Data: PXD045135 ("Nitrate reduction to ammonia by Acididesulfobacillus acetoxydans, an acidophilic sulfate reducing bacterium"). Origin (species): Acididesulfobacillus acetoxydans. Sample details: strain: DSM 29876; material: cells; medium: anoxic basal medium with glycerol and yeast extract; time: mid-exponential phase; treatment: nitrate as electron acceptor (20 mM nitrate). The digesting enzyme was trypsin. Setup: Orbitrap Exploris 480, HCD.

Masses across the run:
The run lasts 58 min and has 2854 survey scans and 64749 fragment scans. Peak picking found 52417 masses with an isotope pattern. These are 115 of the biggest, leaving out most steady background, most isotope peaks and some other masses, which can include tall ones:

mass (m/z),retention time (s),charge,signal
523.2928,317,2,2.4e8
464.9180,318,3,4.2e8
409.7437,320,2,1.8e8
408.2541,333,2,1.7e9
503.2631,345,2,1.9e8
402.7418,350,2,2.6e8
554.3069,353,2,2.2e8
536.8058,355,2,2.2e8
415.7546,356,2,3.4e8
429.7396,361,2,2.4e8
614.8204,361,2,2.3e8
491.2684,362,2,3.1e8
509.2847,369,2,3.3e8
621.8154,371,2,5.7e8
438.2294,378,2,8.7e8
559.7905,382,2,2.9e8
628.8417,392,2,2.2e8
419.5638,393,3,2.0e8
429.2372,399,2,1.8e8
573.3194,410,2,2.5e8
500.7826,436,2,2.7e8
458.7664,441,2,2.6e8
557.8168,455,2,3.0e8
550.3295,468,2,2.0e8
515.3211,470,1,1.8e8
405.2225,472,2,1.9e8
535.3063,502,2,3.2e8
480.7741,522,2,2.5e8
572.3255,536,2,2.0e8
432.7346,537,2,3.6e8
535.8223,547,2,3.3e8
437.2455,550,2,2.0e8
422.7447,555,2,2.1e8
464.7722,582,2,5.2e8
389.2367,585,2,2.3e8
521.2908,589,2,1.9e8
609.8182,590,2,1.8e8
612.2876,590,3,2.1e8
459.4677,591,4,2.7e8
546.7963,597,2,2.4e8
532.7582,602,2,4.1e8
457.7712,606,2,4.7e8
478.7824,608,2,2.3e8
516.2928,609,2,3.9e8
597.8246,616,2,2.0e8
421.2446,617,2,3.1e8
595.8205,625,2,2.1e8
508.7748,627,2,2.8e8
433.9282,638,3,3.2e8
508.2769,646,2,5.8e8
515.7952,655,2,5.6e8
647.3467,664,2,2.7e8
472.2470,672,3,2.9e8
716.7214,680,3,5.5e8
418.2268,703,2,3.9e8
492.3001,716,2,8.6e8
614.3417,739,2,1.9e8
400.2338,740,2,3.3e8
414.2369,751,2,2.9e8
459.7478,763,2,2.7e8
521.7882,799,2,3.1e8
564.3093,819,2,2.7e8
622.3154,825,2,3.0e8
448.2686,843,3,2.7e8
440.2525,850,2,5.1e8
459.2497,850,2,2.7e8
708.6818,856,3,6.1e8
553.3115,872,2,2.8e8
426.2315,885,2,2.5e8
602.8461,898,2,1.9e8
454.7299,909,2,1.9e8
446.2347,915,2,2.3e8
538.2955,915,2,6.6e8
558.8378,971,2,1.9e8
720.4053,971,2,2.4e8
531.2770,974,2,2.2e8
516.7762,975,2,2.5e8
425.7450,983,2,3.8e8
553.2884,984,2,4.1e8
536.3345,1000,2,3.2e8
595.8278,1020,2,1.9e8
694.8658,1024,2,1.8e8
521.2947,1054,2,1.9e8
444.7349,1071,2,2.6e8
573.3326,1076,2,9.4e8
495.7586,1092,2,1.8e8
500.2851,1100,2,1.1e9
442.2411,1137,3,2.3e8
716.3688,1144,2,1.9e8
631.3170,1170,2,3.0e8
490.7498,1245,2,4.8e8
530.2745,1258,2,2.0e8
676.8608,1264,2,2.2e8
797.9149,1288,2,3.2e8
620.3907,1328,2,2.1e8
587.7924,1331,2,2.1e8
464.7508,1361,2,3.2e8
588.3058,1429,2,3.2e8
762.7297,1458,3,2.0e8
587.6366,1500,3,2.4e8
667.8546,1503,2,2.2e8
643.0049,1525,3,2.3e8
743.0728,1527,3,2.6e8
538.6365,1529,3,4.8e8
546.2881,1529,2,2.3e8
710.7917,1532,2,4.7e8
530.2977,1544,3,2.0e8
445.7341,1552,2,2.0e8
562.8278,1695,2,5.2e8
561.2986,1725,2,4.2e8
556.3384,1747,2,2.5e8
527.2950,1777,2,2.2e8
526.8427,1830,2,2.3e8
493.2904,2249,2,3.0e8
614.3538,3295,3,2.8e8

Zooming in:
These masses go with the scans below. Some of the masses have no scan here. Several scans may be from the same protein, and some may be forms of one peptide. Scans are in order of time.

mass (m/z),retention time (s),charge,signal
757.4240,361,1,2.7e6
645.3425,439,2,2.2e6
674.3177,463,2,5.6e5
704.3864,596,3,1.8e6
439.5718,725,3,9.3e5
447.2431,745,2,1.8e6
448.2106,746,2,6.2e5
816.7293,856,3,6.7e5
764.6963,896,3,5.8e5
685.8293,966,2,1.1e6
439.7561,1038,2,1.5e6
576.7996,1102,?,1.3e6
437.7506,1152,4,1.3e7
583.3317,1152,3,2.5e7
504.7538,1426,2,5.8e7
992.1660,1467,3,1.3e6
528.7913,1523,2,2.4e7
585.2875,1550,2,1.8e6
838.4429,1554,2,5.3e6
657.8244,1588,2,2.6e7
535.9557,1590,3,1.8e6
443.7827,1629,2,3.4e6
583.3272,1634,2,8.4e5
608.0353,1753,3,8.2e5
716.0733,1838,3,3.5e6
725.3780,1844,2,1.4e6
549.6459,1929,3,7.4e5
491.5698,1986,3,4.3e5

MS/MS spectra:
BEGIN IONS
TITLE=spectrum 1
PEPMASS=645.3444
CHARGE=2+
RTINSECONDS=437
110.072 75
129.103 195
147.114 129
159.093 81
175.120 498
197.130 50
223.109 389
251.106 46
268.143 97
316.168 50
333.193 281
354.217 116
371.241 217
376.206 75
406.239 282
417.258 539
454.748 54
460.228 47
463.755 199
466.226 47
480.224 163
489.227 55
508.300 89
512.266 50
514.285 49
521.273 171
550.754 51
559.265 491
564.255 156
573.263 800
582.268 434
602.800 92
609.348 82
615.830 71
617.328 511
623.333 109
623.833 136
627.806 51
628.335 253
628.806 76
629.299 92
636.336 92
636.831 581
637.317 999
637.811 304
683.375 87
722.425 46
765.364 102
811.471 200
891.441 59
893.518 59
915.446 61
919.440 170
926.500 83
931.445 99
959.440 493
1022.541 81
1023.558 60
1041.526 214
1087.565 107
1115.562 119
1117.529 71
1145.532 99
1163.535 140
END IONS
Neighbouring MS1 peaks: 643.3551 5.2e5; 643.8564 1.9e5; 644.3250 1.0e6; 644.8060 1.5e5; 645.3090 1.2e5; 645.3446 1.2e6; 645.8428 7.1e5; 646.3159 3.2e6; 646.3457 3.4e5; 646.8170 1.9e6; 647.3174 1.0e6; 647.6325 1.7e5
Interpreted peaks:
m/z 175.120: y1 +R
m/z 371.241: y3 +PV
m/z 508.300: y4 +H
m/z 609.348: y5 +T
m/z 1022.541: y9
m/z 268.143: b2 +[Gln->pyro-Glu]-QR
m/z 919.440: b8
m/z 460.228: b8++
m/z 1115.562: b10 +PV
m/z 354.217: y3-NH3
m/z 891.441: a8
m/z 1087.565: a10
m/z 636.336: p-H2O++
m/z 636.831: p-NH3++
m/z 110.072: imm. H
Hits:
* [Gln->pyro-Glu]-QREGNITHPVR | 0.99
Likely co-fragmented peptide: SYDDKRGHWK, 2+, precursor 646.32. Ions: y1 147.114, y2 333.193, y5 683.375, y6 811.471, y7 926.500, b8 959.440, y8 1041.526

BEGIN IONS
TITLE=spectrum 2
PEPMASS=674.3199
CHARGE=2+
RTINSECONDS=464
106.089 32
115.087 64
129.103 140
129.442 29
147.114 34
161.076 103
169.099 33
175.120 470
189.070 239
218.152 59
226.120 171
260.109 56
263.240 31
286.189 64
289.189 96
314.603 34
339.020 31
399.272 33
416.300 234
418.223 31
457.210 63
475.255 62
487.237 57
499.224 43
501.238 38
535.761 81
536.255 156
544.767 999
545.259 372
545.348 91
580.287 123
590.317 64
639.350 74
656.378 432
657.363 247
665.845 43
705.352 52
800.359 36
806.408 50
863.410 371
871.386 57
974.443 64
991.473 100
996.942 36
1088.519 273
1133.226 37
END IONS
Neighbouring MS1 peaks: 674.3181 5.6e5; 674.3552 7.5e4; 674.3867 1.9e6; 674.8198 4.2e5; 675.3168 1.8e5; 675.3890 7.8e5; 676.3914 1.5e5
Interpreted peaks:
m/z 147.114: y1 +K
m/z 218.152: y2 +A
m/z 289.189: y3 +A
m/z 418.223: y4 +E
m/z 590.317: y6 +TA
m/z 705.352: y7 +D
m/z 863.410: y9 +GT
m/z 991.473: y10 +Q
m/z 1088.519: y11 +P
m/z 544.767: y11++
m/z 580.287: y12++ +A
m/z 189.070: b2 +GM
m/z 260.109: b3 +A
m/z 129.103: y1-H2O
m/z 974.443: y10-NH3
m/z 487.237: y10-H2O++
m/z 535.761: y11-H2O++
m/z 536.255: y11-NH3++
m/z 161.076: a2
m/z 169.099: int AP
m/z 226.120: int PQ
Hits:
* GMAPQGTDTAEAAK | 0.99

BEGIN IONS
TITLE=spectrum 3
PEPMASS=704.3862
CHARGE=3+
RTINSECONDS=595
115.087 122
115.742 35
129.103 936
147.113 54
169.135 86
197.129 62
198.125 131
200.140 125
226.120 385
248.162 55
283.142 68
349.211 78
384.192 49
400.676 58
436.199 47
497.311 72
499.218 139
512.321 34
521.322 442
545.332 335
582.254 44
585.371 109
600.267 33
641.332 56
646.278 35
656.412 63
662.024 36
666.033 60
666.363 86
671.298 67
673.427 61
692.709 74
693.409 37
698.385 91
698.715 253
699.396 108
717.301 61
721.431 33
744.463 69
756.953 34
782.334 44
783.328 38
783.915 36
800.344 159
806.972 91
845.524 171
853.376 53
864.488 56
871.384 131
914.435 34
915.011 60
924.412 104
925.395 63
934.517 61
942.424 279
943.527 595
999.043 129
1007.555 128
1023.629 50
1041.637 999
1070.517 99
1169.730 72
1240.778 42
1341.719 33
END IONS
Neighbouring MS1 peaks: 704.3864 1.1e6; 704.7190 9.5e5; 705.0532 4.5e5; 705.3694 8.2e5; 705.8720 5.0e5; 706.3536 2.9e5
Interpreted peaks:
m/z 147.113: y1 +K
m/z 248.162: y2 +T
m/z 349.211: y3 +T
m/z 545.332: y5 +PV
m/z 673.427: y6 +K
m/z 744.463: y7 +A
m/z 1041.637: y10 +PVT
m/z 521.322: y10++
m/z 1169.730: y11 +K
m/z 585.371: y11++
m/z 1240.778: y12 +A
m/z 656.412: y13++ +A
m/z 806.972: y16++ +TAE
m/z 864.488: y17++ +D
m/z 915.011: y18++ +T
m/z 943.527: y19++ +G
m/z 1007.555: y20++ +Q
m/z 226.120: b2 +PQ
m/z 283.142: b3 +G
m/z 384.192: b4 +T
m/z 499.218: b5 +D
m/z 600.267: b6 +T
m/z 671.298: b7 +A
m/z 800.344: b8 +E
m/z 871.384: b9 +A
m/z 942.424: b10 +A
m/z 1070.517: b11 +K
m/z 783.915: b16++
m/z 129.103: y1-H2O
m/z 1023.629: y10-H2O
m/z 512.321: y10-H2O++
m/z 934.517: y19-H2O++
m/z 999.043: y20-NH3++
m/z 582.254: b6-H2O
m/z 782.334: b8-H2O
m/z 783.328: b8-NH3
m/z 853.376: b9-H2O
m/z 924.412: b10-H2O
m/z 925.395: b10-NH3
m/z 198.125: a2
m/z 698.385: p-H2O+++
m/z 698.715: p-NH3+++
m/z 169.135: int PV-CO
m/z 197.129: int PV
m/z 200.140: int AK
m/z 497.311: int PVTAK
Hits:
* PQGTDTAEAAKPVTAKPVTTK | 0.99

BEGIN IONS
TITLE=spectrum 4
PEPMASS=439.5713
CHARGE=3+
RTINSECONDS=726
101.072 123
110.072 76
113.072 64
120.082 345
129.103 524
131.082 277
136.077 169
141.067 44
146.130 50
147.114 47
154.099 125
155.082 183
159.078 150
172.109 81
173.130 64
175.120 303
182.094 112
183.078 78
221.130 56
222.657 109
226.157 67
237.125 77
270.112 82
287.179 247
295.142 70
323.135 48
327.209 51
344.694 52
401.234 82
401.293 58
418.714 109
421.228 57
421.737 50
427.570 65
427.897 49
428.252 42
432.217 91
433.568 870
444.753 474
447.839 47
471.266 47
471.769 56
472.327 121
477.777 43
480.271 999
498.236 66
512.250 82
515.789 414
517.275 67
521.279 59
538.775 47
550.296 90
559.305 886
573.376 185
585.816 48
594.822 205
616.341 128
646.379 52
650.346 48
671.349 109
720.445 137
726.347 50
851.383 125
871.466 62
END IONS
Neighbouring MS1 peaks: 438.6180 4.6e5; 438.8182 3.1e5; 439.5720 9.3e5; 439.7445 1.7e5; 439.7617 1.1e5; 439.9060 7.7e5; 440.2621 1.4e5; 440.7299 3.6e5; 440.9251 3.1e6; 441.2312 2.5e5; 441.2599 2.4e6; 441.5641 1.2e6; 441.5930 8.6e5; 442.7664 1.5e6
Interpreted peaks:
m/z 175.120: y1 +R
m/z 222.657: y3++ +IR
m/z 287.179: y4++ +E
m/z 344.694: y5++ +D
m/z 401.234: y6++ +L
m/z 444.753: y7++ +S
m/z 480.271: y8++ +A
m/z 515.789: y9++ +A
m/z 559.305: y10++ +S
m/z 594.822: y11++ +A
m/z 671.349: y5-NH3
m/z 871.466: y7-NH3
m/z 471.266: y8-H2O++
m/z 550.296: y10-H2O++
m/z 585.816: y11-H2O++
m/z 182.094: b2-H2O
m/z 183.078: b2-NH3
m/z 270.112: b3-NH3
m/z 498.236: b6-H2O
m/z 726.347: b8-H2O
m/z 101.072: a1
m/z 172.109: a2
m/z 433.568: p-H2O+++
m/z 131.082: int AS-CO
m/z 141.067: int AS-H2O
m/z 159.078: int AS
Hits:
* QASAASLDEIRR | 0.99

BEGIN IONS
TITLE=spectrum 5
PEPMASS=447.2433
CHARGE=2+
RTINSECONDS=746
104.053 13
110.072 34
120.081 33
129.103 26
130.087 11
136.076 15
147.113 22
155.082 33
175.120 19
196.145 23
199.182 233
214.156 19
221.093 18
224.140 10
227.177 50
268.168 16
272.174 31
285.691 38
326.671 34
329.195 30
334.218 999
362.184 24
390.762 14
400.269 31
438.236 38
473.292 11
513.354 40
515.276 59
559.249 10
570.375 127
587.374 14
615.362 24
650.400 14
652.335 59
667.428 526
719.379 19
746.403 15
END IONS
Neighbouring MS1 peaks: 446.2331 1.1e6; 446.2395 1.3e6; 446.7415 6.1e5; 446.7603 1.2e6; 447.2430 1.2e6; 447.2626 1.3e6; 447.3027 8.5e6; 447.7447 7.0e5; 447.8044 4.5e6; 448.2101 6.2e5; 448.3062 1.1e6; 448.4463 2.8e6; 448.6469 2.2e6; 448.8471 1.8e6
Interpreted peaks:
m/z 175.120: y1 +R
m/z 272.174: y2 +P
m/z 329.195: y3 +G
m/z 515.276: y4 +W
m/z 652.335: y5 +H
m/z 326.671: y5++
m/z 224.140: b2-H2O
m/z 362.184: b3-NH3
m/z 214.156: a2
m/z 438.236: p-H2O++
m/z 110.072: imm. H
Hits:
* QIHWGPR | 0.90

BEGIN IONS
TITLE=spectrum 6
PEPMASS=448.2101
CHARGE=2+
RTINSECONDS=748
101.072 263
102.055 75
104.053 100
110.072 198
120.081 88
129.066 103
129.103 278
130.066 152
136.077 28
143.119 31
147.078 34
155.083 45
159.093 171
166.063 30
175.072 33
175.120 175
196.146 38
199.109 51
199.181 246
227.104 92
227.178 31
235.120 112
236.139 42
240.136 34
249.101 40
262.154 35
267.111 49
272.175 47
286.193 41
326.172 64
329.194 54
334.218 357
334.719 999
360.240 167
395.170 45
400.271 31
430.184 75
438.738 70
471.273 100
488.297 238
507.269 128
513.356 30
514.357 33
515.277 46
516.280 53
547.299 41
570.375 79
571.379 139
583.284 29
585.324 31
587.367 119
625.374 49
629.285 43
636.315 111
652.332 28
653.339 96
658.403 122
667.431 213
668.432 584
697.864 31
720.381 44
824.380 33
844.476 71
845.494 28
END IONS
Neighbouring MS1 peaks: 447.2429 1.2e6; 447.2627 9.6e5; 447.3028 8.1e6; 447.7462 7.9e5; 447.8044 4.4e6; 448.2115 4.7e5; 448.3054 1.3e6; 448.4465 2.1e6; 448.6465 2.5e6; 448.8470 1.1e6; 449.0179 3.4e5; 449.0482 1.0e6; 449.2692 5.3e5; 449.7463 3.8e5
Interpreted peaks:
m/z 175.120: y1 +R
m/z 507.269: y4 +FAN
m/z 636.315: y5 +E
m/z 824.380: y7 +GM
m/z 129.066: b2 +AG
m/z 101.072: a2
m/z 102.055: imm. E
m/z 104.053: imm. M
m/z 120.081: imm. F
Hits:
* AGMEFANR | 0.90
Likely co-fragmented peptide: GAEHPHLAQKPEVWAVQGKR, 5+, precursor 448.45. Ions: y3 360.240, b4 395.170, y4 488.297, y5 587.367, b6 629.285, y6 658.403

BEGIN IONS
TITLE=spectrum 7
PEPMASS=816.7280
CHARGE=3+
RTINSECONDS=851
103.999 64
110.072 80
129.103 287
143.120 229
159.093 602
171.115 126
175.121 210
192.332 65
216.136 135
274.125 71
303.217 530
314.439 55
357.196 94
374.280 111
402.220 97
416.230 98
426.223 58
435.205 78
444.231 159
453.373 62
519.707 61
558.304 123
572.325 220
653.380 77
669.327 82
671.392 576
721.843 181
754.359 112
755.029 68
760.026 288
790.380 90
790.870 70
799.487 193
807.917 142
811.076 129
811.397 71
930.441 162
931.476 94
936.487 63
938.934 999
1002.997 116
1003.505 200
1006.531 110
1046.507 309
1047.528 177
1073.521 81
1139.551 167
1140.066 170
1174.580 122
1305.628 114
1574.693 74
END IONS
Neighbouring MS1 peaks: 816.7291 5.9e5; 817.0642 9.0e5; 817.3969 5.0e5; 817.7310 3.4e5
Interpreted peaks:
m/z 175.121: y1 +R
m/z 303.217: y2 +K
m/z 402.220: y6++
m/z 931.476: y7 +Q
m/z 1174.580: y9 +NE
m/z 1305.628: y10 +M
m/z 721.843: y11++ +H
m/z 790.380: y12++ +H
m/z 938.934: y15++ +PAE
m/z 1002.997: y16++ +K
m/z 1046.507: y17++ +S
m/z 1139.551: y18++ +W
m/z 171.115: b2 +AV
m/z 357.196: b3 +W
m/z 444.231: b4 +S
m/z 572.325: b5 +K
m/z 1006.531: b9
m/z 930.441: y15-NH3++
m/z 426.223: b8-H2O++
m/z 143.120: a2
m/z 216.136: int SK
m/z 274.125: int WS
m/z 435.205: int PAEH
m/z 110.072: imm. H
m/z 159.093: imm. W
m/z 1003.505: y16++ isotope
Hits:
* AVWSKPAEHHMNEQAWQDKR | 0.90

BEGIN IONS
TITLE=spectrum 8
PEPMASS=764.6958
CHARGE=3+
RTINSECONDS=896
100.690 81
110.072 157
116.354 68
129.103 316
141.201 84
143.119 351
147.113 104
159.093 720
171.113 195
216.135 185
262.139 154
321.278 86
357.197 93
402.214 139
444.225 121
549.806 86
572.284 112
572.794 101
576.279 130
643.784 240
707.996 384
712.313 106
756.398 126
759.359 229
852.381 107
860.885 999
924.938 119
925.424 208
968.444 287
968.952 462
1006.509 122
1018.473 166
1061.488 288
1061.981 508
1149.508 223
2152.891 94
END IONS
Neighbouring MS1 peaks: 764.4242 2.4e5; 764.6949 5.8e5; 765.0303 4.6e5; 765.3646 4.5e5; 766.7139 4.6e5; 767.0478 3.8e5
Against scan 7, this peptide measures about 156.10 Da lighter. The peaks in common include that scan's b2, b3, b4 and b9. Shifted by that mass, divided by the ion's charge: scan 7's y9 to 1018.473 (y8 here), y10 to 1149.508 (y9 here), y11++ to 643.784 (y10++ here), y15++ to 860.885 (y14++ here), y16++ to 924.938 (y15++ here).
Interpreted peaks:
m/z 147.113: y1 +K
m/z 262.139: y2 +D
m/z 576.279: y4 +WQ
m/z 1018.473: y8
m/z 1149.508: y9 +M
m/z 643.784: y10++ +H
m/z 712.313: y11++ +H
m/z 860.885: y14++ +PAE
m/z 924.938: y15++ +K
m/z 968.444: y16++ +S
m/z 1061.488: y17++ +W
m/z 707.996: y17+++
m/z 171.113: b2 +AV
m/z 357.197: b3 +W
m/z 444.225: b4 +S
m/z 1006.509: b9
m/z 572.284: b10++ +H
m/z 759.359: b13++ +MNE
m/z 129.103: y1-H2O
m/z 852.381: y14-NH3++
m/z 143.119: a2
m/z 216.135: int SK
m/z 402.214: int WSK
m/z 110.072: imm. H
m/z 159.093: imm. W
m/z 968.952: y16++ isotope
m/z 1061.981: y17++ isotope
Hits:
* AVWSKPAEHHMNEQAWQDK | 0.99

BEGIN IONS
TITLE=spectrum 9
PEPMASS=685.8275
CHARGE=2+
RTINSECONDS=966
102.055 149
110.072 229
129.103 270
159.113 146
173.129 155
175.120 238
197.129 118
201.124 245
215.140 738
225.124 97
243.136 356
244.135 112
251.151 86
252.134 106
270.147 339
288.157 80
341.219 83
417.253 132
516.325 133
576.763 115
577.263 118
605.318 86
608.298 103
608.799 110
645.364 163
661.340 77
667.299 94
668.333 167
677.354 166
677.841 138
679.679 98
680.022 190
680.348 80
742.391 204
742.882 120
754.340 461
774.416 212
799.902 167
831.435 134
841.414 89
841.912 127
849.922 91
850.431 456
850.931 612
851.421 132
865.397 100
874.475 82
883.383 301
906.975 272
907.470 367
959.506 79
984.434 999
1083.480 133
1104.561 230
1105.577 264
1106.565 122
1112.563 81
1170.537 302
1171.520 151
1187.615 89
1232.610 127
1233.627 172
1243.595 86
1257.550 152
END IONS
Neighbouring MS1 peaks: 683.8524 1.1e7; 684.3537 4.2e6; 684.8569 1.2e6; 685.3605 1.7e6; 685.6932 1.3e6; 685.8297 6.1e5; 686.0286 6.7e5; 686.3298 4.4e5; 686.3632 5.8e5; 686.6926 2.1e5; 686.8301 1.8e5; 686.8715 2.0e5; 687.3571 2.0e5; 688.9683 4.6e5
Interpreted peaks:
m/z 175.120: y1 +R
m/z 667.299: y5
m/z 754.340: y6 +S
m/z 883.383: y7 +E
m/z 984.434: y8 +T
m/z 1170.537: y10 +SV
m/z 1257.550: y11 +S
m/z 201.124: b2 +LS
m/z 288.157: b3 +S
m/z 576.763: y10-H2O++
m/z 577.263: y10-NH3++
m/z 270.147: b3-H2O
m/z 173.129: a2
m/z 102.055: imm. E
Hits:
* LSSVTESEEFSR | 0.99

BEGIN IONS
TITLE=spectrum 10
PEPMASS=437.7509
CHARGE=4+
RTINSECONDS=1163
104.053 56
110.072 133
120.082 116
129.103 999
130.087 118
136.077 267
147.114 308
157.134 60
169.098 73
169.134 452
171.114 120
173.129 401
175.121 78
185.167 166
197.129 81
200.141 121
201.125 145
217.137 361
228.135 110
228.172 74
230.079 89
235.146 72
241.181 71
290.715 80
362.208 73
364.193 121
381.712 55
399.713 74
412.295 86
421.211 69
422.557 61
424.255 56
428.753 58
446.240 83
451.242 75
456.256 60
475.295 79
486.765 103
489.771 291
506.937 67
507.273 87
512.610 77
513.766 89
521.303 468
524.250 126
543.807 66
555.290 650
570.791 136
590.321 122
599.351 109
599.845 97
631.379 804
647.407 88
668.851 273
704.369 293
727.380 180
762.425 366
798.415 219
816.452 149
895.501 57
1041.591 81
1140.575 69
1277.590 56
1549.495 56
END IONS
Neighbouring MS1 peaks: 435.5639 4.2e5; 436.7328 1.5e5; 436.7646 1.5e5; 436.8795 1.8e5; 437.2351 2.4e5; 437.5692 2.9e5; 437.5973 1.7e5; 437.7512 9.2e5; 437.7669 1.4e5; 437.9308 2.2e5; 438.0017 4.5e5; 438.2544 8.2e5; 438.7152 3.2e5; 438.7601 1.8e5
Interpreted peaks:
m/z 147.114: y1 +K
m/z 362.208: y4 +GSA
m/z 475.295: y5 +L
m/z 590.321: y6 +D
m/z 727.380: y7 +H
m/z 364.193: y7++
m/z 798.415: y8 +A
m/z 399.713: y8++
m/z 456.256: y9++ +L
m/z 513.766: y10++ +D
m/z 1140.575: y11 +N
m/z 570.791: y11++
m/z 668.851: y13++ +PV
m/z 446.240: y13+++
m/z 704.369: y14++ +A
m/z 512.610: y15+++ +K
m/z 412.295: b4
m/z 129.103: y1-H2O
m/z 130.087: y1-NH3
m/z 200.141: y2-H2O
m/z 201.125: y2-NH3
m/z 185.167: a2
m/z 110.072: imm. H
Hits:
* IVKAPVNDLAHDLGSAK | 0.99

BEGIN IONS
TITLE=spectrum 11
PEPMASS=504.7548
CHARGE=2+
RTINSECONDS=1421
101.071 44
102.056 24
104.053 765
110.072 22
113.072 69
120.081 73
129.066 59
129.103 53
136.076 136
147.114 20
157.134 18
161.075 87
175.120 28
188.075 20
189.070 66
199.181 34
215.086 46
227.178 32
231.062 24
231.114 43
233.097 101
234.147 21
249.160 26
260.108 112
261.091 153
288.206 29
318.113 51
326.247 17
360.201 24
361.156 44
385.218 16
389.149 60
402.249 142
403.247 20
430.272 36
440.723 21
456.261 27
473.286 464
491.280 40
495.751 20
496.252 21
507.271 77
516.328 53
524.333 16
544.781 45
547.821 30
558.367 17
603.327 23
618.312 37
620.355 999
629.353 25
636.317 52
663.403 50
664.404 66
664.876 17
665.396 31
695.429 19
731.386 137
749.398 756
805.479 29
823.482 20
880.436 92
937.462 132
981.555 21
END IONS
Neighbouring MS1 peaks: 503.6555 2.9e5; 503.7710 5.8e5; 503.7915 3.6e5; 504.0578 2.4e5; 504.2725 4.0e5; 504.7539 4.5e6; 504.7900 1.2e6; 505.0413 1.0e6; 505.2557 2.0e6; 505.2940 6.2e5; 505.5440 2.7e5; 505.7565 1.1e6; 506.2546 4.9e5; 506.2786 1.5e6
Relative to scan 6, this peptide measures about 113.09 Da heavier. The peaks in common include scan 6's b2. Shifted by that mass: that scan's y1 to 288.206 (y2 here), y4 to 620.355 (y5 here), y5 to 749.398 (y6 here), y7 to 937.462 (y8 here).
Interpreted peaks:
m/z 288.206: y2 +RL
m/z 402.249: y3 +N
m/z 473.286: y4 +A
m/z 620.355: y5 +F
m/z 749.398: y6 +E
m/z 880.436: y7 +M
m/z 440.723: y7++
m/z 937.462: y8 +G
m/z 129.066: b2 +AG
m/z 260.108: b3 +M
m/z 389.149: b4 +E
m/z 385.218: y3-NH3
m/z 456.261: y4-NH3
m/z 603.327: y5-NH3
m/z 731.386: y6-H2O
m/z 101.071: a2
m/z 361.156: a4
m/z 495.751: p-H2O++
m/z 161.075: int GM-CO
m/z 189.070: int GM
m/z 233.097: int ME-CO
m/z 261.091: int ME
m/z 318.113: int GME
m/z 102.056: imm. E
m/z 104.053: imm. M
m/z 120.081: imm. F
m/z 496.252: p-H2O++ isotope
Hits:
* AGMEFANRL | 0.99
Likely co-fragmented peptide: LLVYQAAYLASQHKPVSK, 4+, precursor 504.79. Ions: y1 147.114, b2 227.178, y2 234.147, b3 326.247, y4 430.272, y5 558.367, y7 823.482, y9 981.555

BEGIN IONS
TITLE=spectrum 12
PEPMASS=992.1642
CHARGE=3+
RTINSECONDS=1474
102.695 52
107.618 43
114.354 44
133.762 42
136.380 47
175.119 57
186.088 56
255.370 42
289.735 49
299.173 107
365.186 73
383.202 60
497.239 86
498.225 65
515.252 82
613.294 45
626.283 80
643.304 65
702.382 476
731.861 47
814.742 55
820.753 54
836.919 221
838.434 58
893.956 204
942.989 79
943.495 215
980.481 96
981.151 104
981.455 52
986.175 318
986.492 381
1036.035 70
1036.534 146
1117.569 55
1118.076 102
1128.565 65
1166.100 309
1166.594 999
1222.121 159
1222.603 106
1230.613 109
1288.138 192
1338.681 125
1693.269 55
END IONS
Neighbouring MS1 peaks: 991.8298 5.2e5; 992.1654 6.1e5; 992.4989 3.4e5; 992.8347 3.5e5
Interpreted peaks: no assignments
Hits: unidentified

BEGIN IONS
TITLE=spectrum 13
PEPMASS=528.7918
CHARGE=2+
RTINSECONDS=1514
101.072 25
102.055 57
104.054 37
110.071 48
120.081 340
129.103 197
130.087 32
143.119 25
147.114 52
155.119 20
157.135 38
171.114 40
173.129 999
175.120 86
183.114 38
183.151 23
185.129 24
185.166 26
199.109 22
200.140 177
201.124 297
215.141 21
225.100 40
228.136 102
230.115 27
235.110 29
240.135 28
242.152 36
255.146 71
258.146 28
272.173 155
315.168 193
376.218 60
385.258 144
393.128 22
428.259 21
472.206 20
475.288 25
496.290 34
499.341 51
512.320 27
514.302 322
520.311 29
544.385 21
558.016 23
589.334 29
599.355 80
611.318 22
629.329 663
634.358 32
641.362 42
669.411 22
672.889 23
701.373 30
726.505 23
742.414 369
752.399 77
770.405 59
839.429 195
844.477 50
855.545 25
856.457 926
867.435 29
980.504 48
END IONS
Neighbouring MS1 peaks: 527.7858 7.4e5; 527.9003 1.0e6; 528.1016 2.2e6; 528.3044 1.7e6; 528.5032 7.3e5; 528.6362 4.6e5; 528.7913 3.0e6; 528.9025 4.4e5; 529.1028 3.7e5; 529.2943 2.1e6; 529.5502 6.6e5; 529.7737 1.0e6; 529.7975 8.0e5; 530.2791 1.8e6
Interpreted peaks:
m/z 175.120: y1 +R
m/z 272.173: y2 +P
m/z 385.258: y3 +L
m/z 514.302: y4 +E
m/z 629.329: y5 +D
m/z 742.414: y6 +L
m/z 856.457: y7 +N
m/z 201.124: b2 +SL
m/z 315.168: b3 +N
m/z 255.146: y2-NH3
m/z 496.290: y4-H2O
m/z 611.318: y5-H2O
m/z 839.429: y7-NH3
m/z 183.114: b2-H2O
m/z 173.129: a2
m/z 200.140: int LN-CO
m/z 228.136: int LN
m/z 472.206: int NLDE
m/z 102.055: imm. E
Hits:
* SLNLDELPR | 0.99
Likely co-fragmented peptide: LRLEEEFGGEVEKVPVKR, 4+, precursor 529.29. Ions: y4 499.341, b4 512.320, b5 641.362, y6 726.505, b6 770.405, y7 855.545

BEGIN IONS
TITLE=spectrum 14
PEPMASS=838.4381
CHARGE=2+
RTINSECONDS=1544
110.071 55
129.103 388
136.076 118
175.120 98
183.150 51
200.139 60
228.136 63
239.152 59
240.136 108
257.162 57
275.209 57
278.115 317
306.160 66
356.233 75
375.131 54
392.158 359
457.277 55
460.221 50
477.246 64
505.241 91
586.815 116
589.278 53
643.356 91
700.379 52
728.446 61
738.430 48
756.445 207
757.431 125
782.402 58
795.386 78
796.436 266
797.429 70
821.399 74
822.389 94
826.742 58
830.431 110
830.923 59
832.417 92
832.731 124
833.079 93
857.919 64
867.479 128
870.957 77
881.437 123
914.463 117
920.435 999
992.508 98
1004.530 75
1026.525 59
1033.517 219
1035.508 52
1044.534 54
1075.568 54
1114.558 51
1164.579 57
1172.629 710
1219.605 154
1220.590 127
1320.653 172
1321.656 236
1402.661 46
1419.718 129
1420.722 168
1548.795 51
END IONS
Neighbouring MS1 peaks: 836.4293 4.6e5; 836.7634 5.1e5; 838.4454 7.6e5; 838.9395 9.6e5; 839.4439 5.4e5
Interpreted peaks:
m/z 175.120: y1 +R
m/z 306.160: y2 +M
m/z 589.278: y5 +GPE
m/z 920.435: y8 +PAY
m/z 1033.517: y9 +I
m/z 1219.605: y10 +W
m/z 1320.653: y11 +T
m/z 1419.718: y12 +V
m/z 257.162: b2 +KQ
m/z 356.233: b3 +V
m/z 457.277: b4 +T
m/z 643.356: b5 +W
m/z 756.445: b6 +I
m/z 239.152: b2-H2O
m/z 240.136: b2-NH3
m/z 738.430: b6-H2O
m/z 728.446: a6
m/z 136.076: imm. Y
m/z 1321.656: y11 isotope
m/z 1420.722: y12 isotope
Hits:
* KQVTWIPAYGPEMR | 0.99

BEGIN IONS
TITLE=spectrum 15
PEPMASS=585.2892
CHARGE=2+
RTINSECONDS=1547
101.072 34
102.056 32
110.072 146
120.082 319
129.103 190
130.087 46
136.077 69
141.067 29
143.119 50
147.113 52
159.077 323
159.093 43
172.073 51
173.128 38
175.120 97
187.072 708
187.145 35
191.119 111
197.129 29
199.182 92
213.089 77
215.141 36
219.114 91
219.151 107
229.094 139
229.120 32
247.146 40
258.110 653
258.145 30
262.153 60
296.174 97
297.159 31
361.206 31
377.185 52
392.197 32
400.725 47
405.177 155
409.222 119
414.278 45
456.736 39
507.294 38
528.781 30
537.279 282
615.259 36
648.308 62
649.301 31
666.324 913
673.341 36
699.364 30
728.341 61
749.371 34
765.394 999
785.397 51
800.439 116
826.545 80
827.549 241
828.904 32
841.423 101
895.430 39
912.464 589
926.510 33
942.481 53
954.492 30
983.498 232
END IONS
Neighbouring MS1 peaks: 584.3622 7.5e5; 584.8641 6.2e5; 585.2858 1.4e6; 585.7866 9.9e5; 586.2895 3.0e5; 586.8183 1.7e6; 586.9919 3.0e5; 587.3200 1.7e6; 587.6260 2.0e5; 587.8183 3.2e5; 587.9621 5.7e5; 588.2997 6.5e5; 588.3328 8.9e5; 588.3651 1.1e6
Interpreted peaks:
m/z 175.120: y1 +R
m/z 262.153: y2 +S
m/z 409.222: y3 +F
m/z 537.279: y4 +Q
m/z 666.324: y5 +E
m/z 765.394: y6 +V
m/z 912.464: y7 +F
m/z 456.736: y7++
m/z 983.498: y8 +A
m/z 187.072: b2 +DA
m/z 258.110: b3 +A
m/z 405.177: b4 +F
m/z 392.197: y3-NH3
m/z 648.308: y5-H2O
m/z 649.301: y5-NH3
m/z 895.430: y7-NH3
m/z 159.077: a2
m/z 377.185: a4
m/z 191.119: int AF-CO
m/z 219.114: int AF
m/z 219.151: int FV-CO
m/z 229.120: int VE
m/z 247.146: int FV
m/z 101.072: imm. Q
m/z 102.056: imm. E
m/z 120.082: imm. F
Hits:
* DAAFVEQFSR | 0.99

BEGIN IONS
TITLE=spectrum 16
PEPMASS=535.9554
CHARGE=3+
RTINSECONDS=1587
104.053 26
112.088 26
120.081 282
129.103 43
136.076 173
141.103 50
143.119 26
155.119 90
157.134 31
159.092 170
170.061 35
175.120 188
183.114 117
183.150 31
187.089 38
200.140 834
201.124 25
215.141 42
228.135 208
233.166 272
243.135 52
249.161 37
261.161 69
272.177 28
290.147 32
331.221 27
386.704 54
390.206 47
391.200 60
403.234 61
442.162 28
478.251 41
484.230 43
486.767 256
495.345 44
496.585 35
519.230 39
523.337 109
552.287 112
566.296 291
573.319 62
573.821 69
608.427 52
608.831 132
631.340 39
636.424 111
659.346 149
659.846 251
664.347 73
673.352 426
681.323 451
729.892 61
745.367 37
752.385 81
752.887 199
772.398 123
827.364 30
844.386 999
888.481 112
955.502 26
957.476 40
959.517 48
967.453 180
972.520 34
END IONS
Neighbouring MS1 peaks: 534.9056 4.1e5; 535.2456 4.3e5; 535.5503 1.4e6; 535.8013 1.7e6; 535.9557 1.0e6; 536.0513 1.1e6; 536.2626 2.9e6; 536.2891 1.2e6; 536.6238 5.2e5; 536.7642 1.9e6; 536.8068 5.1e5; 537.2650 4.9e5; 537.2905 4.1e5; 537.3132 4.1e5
Interpreted peaks:
m/z 175.120: y1 +R
m/z 331.221: y2 +R
m/z 972.520: y9
m/z 486.767: y9++
m/z 552.287: y10++ +M
m/z 608.831: y11++ +L
m/z 673.352: y12++ +E
m/z 729.892: y13++ +I
m/z 261.161: b2 +FI
m/z 390.206: b3 +E
m/z 745.367: y7-NH3
m/z 955.502: y9-NH3
m/z 478.251: y9-NH3++
m/z 664.347: y12-H2O++
m/z 233.166: a2
m/z 104.053: imm. M
m/z 112.088: imm. R-NH3
m/z 120.081: imm. F
Hits:
* FIELMPIGTGSERR | 0.99
Likely co-fragmented peptide: NLYDYIDR, 2+, precursor 536.26. Ions: b2 228.135, y2 290.147, b3 391.200, y3 403.234, y4 566.296, y5 681.323, y6 844.386, y7 957.476

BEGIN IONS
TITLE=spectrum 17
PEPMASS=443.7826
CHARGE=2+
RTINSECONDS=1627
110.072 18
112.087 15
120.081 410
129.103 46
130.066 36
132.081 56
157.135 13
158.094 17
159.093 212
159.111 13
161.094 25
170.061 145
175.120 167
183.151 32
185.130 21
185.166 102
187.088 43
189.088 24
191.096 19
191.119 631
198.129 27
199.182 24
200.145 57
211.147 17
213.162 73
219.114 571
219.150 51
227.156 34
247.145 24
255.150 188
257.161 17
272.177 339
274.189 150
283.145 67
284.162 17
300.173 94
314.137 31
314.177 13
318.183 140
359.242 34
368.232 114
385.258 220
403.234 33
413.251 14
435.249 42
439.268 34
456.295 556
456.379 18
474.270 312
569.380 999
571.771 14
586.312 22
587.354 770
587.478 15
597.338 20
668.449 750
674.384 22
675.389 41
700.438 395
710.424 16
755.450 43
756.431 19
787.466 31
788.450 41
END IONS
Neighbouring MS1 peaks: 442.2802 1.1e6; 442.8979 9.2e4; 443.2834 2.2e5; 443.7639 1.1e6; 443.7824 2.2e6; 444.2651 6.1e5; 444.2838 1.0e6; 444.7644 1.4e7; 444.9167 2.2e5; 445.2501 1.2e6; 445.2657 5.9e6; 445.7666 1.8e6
Interpreted peaks:
m/z 175.120: y1 +R
m/z 385.258: y3 +PL
m/z 456.295: y4 +A
m/z 569.380: y5 +L
m/z 668.449: y6 +V
m/z 219.114: b2 +AF
m/z 318.183: b3 +V
m/z 158.094: y1-NH3
m/z 368.232: y3-NH3
m/z 439.268: y4-NH3
m/z 300.173: b3-H2O
m/z 191.119: a2
m/z 157.135: int LA-CO
m/z 183.151: int PL-CO
m/z 185.130: int LA
m/z 185.166: int VL-CO
m/z 211.147: int PL
m/z 213.162: int VL
m/z 219.150: int FV-CO
m/z 247.145: int FV
m/z 112.087: imm. R-NH3
m/z 120.081: imm. F
Hits:
* AFVLAPLR | 0.98
Likely co-fragmented peptide: TSLLDAIR, 2+, precursor 444.76. Ions: b2 189.088, y3 359.242, y4 474.270, y5 587.354, y6 700.438, y7 787.466

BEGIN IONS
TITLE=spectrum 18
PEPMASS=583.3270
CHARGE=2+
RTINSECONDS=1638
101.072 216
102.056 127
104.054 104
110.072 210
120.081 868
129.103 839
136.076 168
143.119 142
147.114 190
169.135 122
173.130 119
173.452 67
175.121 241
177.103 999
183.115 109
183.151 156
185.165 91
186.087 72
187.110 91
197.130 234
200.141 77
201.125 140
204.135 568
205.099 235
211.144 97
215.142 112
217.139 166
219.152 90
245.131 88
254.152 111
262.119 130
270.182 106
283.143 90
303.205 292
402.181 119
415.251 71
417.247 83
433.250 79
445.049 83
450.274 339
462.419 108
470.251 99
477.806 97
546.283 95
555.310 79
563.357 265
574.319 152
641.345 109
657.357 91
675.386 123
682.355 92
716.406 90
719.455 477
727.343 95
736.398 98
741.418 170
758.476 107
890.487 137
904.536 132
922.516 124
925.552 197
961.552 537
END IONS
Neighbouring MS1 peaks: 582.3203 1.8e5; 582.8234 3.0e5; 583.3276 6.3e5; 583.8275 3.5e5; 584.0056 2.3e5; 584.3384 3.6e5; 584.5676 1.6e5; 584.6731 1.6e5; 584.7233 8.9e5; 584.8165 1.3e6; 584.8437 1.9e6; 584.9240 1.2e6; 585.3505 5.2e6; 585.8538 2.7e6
Interpreted peaks:
m/z 147.114: y1 +K
m/z 204.135: y2 +G
m/z 303.205: y3 +V
m/z 450.274: y4 +F
m/z 563.357: y5 +L
m/z 719.455: y7 +GV
m/z 904.536: y9 +GQ
m/z 961.552: y10 +G
m/z 205.099: b2 +GF
m/z 262.119: b3 +G
m/z 129.103: y1-H2O
m/z 187.110: y2-NH3
m/z 433.250: y4-NH3
m/z 177.103: a2
m/z 574.319: p-H2O++
m/z 186.087: int GQ
m/z 270.182: int GVL
m/z 101.072: imm. Q
m/z 120.081: imm. F
Hits:
* GFGGQGVLFVGK | 0.99

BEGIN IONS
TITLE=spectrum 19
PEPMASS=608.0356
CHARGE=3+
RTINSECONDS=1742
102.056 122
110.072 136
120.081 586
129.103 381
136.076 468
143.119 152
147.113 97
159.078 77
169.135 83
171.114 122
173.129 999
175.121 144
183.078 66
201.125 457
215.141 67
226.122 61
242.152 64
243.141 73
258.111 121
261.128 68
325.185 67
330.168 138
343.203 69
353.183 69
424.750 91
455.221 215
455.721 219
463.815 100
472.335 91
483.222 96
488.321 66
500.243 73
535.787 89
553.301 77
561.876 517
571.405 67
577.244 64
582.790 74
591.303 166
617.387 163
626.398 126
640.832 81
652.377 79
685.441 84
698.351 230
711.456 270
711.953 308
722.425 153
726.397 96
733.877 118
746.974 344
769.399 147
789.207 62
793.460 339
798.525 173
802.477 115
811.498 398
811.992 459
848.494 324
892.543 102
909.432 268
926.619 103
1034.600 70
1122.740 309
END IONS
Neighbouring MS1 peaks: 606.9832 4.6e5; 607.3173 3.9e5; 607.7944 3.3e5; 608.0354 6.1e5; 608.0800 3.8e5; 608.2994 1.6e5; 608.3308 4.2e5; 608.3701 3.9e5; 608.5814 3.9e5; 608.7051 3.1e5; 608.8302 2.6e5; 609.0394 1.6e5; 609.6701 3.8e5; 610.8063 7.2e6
Interpreted peaks:
m/z 175.121: y1 +R
m/z 685.441: y6
m/z 798.525: y7 +L
m/z 926.619: y8 +K
m/z 463.815: y8++
m/z 1122.740: y10 +PV
m/z 561.876: y10++
m/z 626.398: y11++ +E
m/z 711.456: y13++ +GL
m/z 746.974: y14++ +A
m/z 811.498: y15++ +E
m/z 201.125: b2 +SL
m/z 330.168: b3 +E
m/z 617.387: y11-H2O++
m/z 553.301: b6-H2O
m/z 173.129: a2
m/z 242.152: int AGL
m/z 258.111: int EAG
m/z 102.056: imm. E
m/z 711.953: y13++ isotope
m/z 811.992: y15++ isotope
Hits:
* SLEAGLEPVKLNVVVVR | 0.99

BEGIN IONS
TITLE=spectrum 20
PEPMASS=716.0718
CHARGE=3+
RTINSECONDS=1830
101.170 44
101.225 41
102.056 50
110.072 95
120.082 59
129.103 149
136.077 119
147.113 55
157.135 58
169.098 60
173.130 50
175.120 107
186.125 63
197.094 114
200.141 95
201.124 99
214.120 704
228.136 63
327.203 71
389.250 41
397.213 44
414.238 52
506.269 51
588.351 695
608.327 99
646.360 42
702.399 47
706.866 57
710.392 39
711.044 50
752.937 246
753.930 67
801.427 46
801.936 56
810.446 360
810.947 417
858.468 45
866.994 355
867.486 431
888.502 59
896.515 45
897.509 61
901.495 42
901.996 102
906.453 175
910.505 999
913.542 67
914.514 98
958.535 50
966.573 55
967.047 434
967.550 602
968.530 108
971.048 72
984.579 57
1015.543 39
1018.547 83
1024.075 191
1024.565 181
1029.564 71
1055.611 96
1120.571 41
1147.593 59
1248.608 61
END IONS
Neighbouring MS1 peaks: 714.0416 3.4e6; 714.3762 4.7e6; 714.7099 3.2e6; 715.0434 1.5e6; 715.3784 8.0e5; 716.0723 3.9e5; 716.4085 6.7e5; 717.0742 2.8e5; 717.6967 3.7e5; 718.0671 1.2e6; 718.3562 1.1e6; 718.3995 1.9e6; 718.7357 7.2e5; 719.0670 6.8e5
Interpreted peaks:
m/z 175.120: y1 +R
m/z 389.250: y3 +IT
m/z 588.351: y9++
m/z 702.399: y11++ +LD
m/z 752.937: y12++ +T
m/z 810.446: y13++ +D
m/z 866.994: y14++ +L
m/z 910.505: y15++ +S
m/z 967.047: y16++ +I
m/z 1024.075: y17++ +N
m/z 214.120: b2 +VN
m/z 327.203: b3 +I
m/z 414.238: b4 +S
m/z 801.936: y13-NH3++
m/z 858.468: y14-NH3++
m/z 901.495: y15-H2O++
m/z 901.996: y15-NH3++
m/z 958.535: y16-NH3++
m/z 1015.543: y17-NH3++
m/z 197.094: b2-NH3
m/z 397.213: b4-NH3
m/z 186.125: a2
m/z 710.392: p-NH3+++
m/z 173.130: int IS-CO
m/z 200.141: int NI-CO
m/z 201.124: int IS
m/z 228.136: int NI
m/z 102.056: imm. E
m/z 136.077: imm. Y
m/z 810.947: y13++ isotope
m/z 967.550: y16++ isotope
Hits:
* VNISLDTLDPLRYKEITR | 0.99

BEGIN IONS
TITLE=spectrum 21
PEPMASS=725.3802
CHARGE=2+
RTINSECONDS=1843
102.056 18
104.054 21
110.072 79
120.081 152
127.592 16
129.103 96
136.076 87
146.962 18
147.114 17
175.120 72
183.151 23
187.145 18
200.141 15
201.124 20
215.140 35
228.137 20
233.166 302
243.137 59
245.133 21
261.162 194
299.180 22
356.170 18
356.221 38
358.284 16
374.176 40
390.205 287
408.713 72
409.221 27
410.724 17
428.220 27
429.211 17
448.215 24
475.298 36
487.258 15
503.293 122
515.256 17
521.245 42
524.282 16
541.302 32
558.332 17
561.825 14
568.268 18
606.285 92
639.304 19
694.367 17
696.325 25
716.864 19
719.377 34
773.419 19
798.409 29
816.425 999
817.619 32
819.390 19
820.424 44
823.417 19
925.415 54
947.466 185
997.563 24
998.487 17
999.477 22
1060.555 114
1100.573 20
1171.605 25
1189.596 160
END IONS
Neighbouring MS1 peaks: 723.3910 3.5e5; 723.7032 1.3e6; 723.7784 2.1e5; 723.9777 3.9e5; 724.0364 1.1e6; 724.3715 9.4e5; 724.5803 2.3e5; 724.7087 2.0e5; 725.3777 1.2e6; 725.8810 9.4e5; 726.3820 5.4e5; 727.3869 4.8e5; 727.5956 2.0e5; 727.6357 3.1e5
Compared with scan 16, the neutral mass is about 156.10 Da lighter. Shared peaks include that scan's b2, b3 and y1. Moved by the same mass, divided by the ion's charge: scan 16's y9 to 816.425 (y8 here), y9++ to 408.713 (y8++ here).
Interpreted peaks:
m/z 175.120: y1 +R
m/z 448.215: y4 +GSE
m/z 606.285: y6 +GT
m/z 719.377: y7 +I
m/z 816.425: y8 +P
m/z 408.713: y8++
m/z 947.466: y9 +M
m/z 1060.555: y10 +L
m/z 1189.596: y11 +E
m/z 261.162: b2 +FI
m/z 390.205: b3 +E
m/z 503.293: b4 +L
m/z 374.176: y3-NH3
m/z 798.409: y8-H2O
m/z 233.166: a2
m/z 716.864: p-NH3++
m/z 215.140: int IE-CO
m/z 243.137: int IE
m/z 245.133: int LM
m/z 356.221: int IEL
m/z 487.258: int IELM
m/z 102.056: imm. E
m/z 104.054: imm. M
m/z 120.081: imm. F
Hits:
* FIELMPIGTGSER | 0.99

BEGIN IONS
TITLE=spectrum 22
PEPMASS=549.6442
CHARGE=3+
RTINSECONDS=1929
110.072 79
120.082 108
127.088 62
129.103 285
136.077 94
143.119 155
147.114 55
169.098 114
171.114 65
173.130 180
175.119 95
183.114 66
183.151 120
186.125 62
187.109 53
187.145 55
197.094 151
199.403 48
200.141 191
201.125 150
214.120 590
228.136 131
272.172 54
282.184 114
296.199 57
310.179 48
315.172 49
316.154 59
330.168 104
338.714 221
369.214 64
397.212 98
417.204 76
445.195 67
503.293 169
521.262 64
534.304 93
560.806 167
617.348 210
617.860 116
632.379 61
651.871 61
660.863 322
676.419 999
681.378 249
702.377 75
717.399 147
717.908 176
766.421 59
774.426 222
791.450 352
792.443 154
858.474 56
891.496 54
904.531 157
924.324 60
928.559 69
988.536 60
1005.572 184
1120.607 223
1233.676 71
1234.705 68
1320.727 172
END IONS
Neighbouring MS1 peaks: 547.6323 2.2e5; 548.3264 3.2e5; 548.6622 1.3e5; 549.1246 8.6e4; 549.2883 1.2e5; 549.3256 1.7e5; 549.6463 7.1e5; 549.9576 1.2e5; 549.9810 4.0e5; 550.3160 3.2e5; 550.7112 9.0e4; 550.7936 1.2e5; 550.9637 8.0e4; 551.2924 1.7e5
Against scan 20, the neutral mass is about 499.28 Da lighter. Recurring here: scan 20's b2. Moved by the same mass, divided by the ion's charge: scan 20's y9++ to 338.714 (y5++ here), y12++ to 503.293 (y8++ here), y13++ to 560.806 (y9++ here), y14++ to 617.348 (y10++ here), y15++ to 660.863 (y11++ here).
Interpreted peaks:
m/z 147.114: y1 +K
m/z 310.179: y2 +Y
m/z 676.419: y5 +PLR
m/z 338.714: y5++
m/z 791.450: y6 +D
m/z 904.531: y7 +L
m/z 1005.572: y8 +T
m/z 503.293: y8++
m/z 1120.607: y9 +D
m/z 560.806: y9++
m/z 1233.676: y10 +L
m/z 617.348: y10++
m/z 1320.727: y11 +S
m/z 660.863: y11++
m/z 717.399: y12++ +I
m/z 774.426: y13++ +N
m/z 214.120: b2 +VN
m/z 129.103: y1-H2O
m/z 988.536: y8-NH3
m/z 651.871: y11-H2O++
m/z 197.094: b2-NH3
m/z 397.212: b4-NH3
m/z 186.125: a2
m/z 173.130: int IS-CO
m/z 183.114: int IS-H2O
m/z 200.141: int NI-CO
m/z 201.125: int IS
m/z 228.136: int NI
m/z 316.154: int SLD
m/z 330.168: int LDT
m/z 445.195: int DTLD
m/z 136.077: imm. Y
Hits:
* VNISLDTLDPLRYK | 0.99

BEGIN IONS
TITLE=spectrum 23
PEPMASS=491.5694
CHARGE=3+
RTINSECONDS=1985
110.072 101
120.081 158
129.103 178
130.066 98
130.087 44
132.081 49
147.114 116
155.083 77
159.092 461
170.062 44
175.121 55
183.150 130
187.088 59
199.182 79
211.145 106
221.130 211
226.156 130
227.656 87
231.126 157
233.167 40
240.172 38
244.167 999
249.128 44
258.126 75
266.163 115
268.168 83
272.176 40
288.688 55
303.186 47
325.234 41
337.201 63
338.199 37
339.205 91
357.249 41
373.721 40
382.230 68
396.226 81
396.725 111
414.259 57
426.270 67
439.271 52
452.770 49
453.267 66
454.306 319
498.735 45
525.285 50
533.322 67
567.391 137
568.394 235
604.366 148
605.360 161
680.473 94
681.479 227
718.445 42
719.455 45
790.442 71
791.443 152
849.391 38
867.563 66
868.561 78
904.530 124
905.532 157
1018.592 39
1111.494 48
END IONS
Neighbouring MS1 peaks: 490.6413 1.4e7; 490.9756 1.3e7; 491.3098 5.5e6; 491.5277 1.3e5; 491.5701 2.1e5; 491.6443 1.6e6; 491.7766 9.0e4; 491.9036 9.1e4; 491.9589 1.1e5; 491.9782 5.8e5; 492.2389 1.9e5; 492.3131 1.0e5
Interpreted peaks:
m/z 147.114: y1 +K
m/z 849.391: y6
m/z 498.735: y7++ +F
m/z 1111.494: y8 +D
m/z 129.103: y1-H2O
m/z 130.087: y1-NH3
m/z 221.130: a2
m/z 110.072: imm. H
m/z 120.081: imm. F
m/z 159.092: imm. W
Hits:
* TFLDFSEHYWK | 0.90
Likely co-fragmented peptide: KHPGIAWLLPIPK, 3+, precursor 490.64. Ions: y2 244.167, b2 266.163, y3 357.249, y4 454.306, b5 533.322, y6 680.473

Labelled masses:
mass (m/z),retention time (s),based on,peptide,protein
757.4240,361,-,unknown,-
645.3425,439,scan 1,[Gln->pyro-Glu]-QREGNITHPVR,Uncharacterized protein (A0A8S0W8F2)
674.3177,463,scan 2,GMAPQGTDTAEAAK,Pyruvate ferredoxin/flavodoxin oxidoreductase protein (A0A8S0XV34)
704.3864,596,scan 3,PQGTDTAEAAKPVTAKPVTTK,Pyruvate ferredoxin/flavodoxin oxidoreductase protein (A0A8S0XV34)
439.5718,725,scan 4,QASAASLDEIRR,"Small acid-soluble spore protein, alpha/beta-type, conserved site (A0A8S0W237)"
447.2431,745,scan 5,QIHWGPR,2-amino-4-hydroxy-6-hydroxymethyldihydropteridine diphosphokinase (A0A8S0XV11)
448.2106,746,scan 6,AGMEFANR,Pyruvate ferredoxin/flavodoxin oxidoreductase protein (A0A8S0XV34)
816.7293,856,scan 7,AVWSKPAEHHMNEQAWQDKR,moaA
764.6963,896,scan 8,AVWSKPAEHHMNEQAWQDK,moaA
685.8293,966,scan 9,LSSVTESEEFSR,"Small acid-soluble spore protein, alpha/beta-type, conserved site (A0A8S0W237)"
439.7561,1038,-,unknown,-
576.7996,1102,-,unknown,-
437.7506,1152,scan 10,IVKAPVNDLAHDLGSAK,Pyruvate ferredoxin/flavodoxin oxidoreductase protein (A0A8S0XV34)
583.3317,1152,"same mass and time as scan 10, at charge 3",IVKAPVNDLAHDLGSAK,Pyruvate ferredoxin/flavodoxin oxidoreductase protein (A0A8S0XV34)
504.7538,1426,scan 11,AGMEFANRL,Pyruvate ferredoxin/flavodoxin oxidoreductase protein (A0A8S0XV34)
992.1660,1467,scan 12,unknown,-
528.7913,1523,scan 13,SLNLDELPR,moaA
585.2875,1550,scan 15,DAAFVEQFSR,Uncharacterized protein (A0A8S0W8F2)
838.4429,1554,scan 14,KQVTWIPAYGPEMR,Pyruvate ferredoxin/flavodoxin oxidoreductase protein (A0A8S0XV34)
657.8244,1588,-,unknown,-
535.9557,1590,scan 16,FIELMPIGTGSERR,moaA
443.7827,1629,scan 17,AFVLAPLR,2-amino-4-hydroxy-6-hydroxymethyldihydropteridine diphosphokinase (A0A8S0XV11)
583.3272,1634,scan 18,GFGGQGVLFVGK,Pyruvate ferredoxin/flavodoxin oxidoreductase protein (A0A8S0XV34)
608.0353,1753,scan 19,SLEAGLEPVKLNVVVVR,moaA
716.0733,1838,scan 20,VNISLDTLDPLRYKEITR,moaA
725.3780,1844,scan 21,FIELMPIGTGSER,moaA
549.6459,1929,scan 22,VNISLDTLDPLRYK,moaA
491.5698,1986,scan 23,TFLDFSEHYWK,Uncharacterized protein (A0A8S0W8F2)

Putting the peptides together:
- Scans 1, 15 and 23: 3 peptides of Uncharacterized protein (DEACI_2468, A0A8S0W8F2). These scans cover residues 110-141 of its 239 residues.
- Scans 2, 3, 6, 10, 11, 14 and 18: 7 peptides of Pyruvate ferredoxin/flavodoxin oxidoreductase protein (DEACI_0623, A0A8S0XV34). These scans cover residues 10-33, 38-49, 60-73, 138-154 and 200-208 of its 208 residues.
- Scans 4 and 9: 2 peptides of Small acid-soluble spore protein, alpha/beta-type, conserved site (DEACI_0550, A0A8S0W237). These scans cover residues 487-498 and 520-531 of its 663 residues.
- Scans 5 and 17: 2 peptides of 2-amino-4-hydroxy-6-hydroxymethyldihydropteridine diphosphokinase (DEACI_0551, A0A8S0XV11). These scans cover residues 84-90 and 120-127 of its 156 residues.
- Scans 7, 8, 13, 16, 19, 20, 21 and 22: 8 peptides of GTP 3',8-cyclase (moaA, A0A8S0X4F2). These scans cover residues 115-132, 146-171, 185-198 and 297-316 of its 323 residues.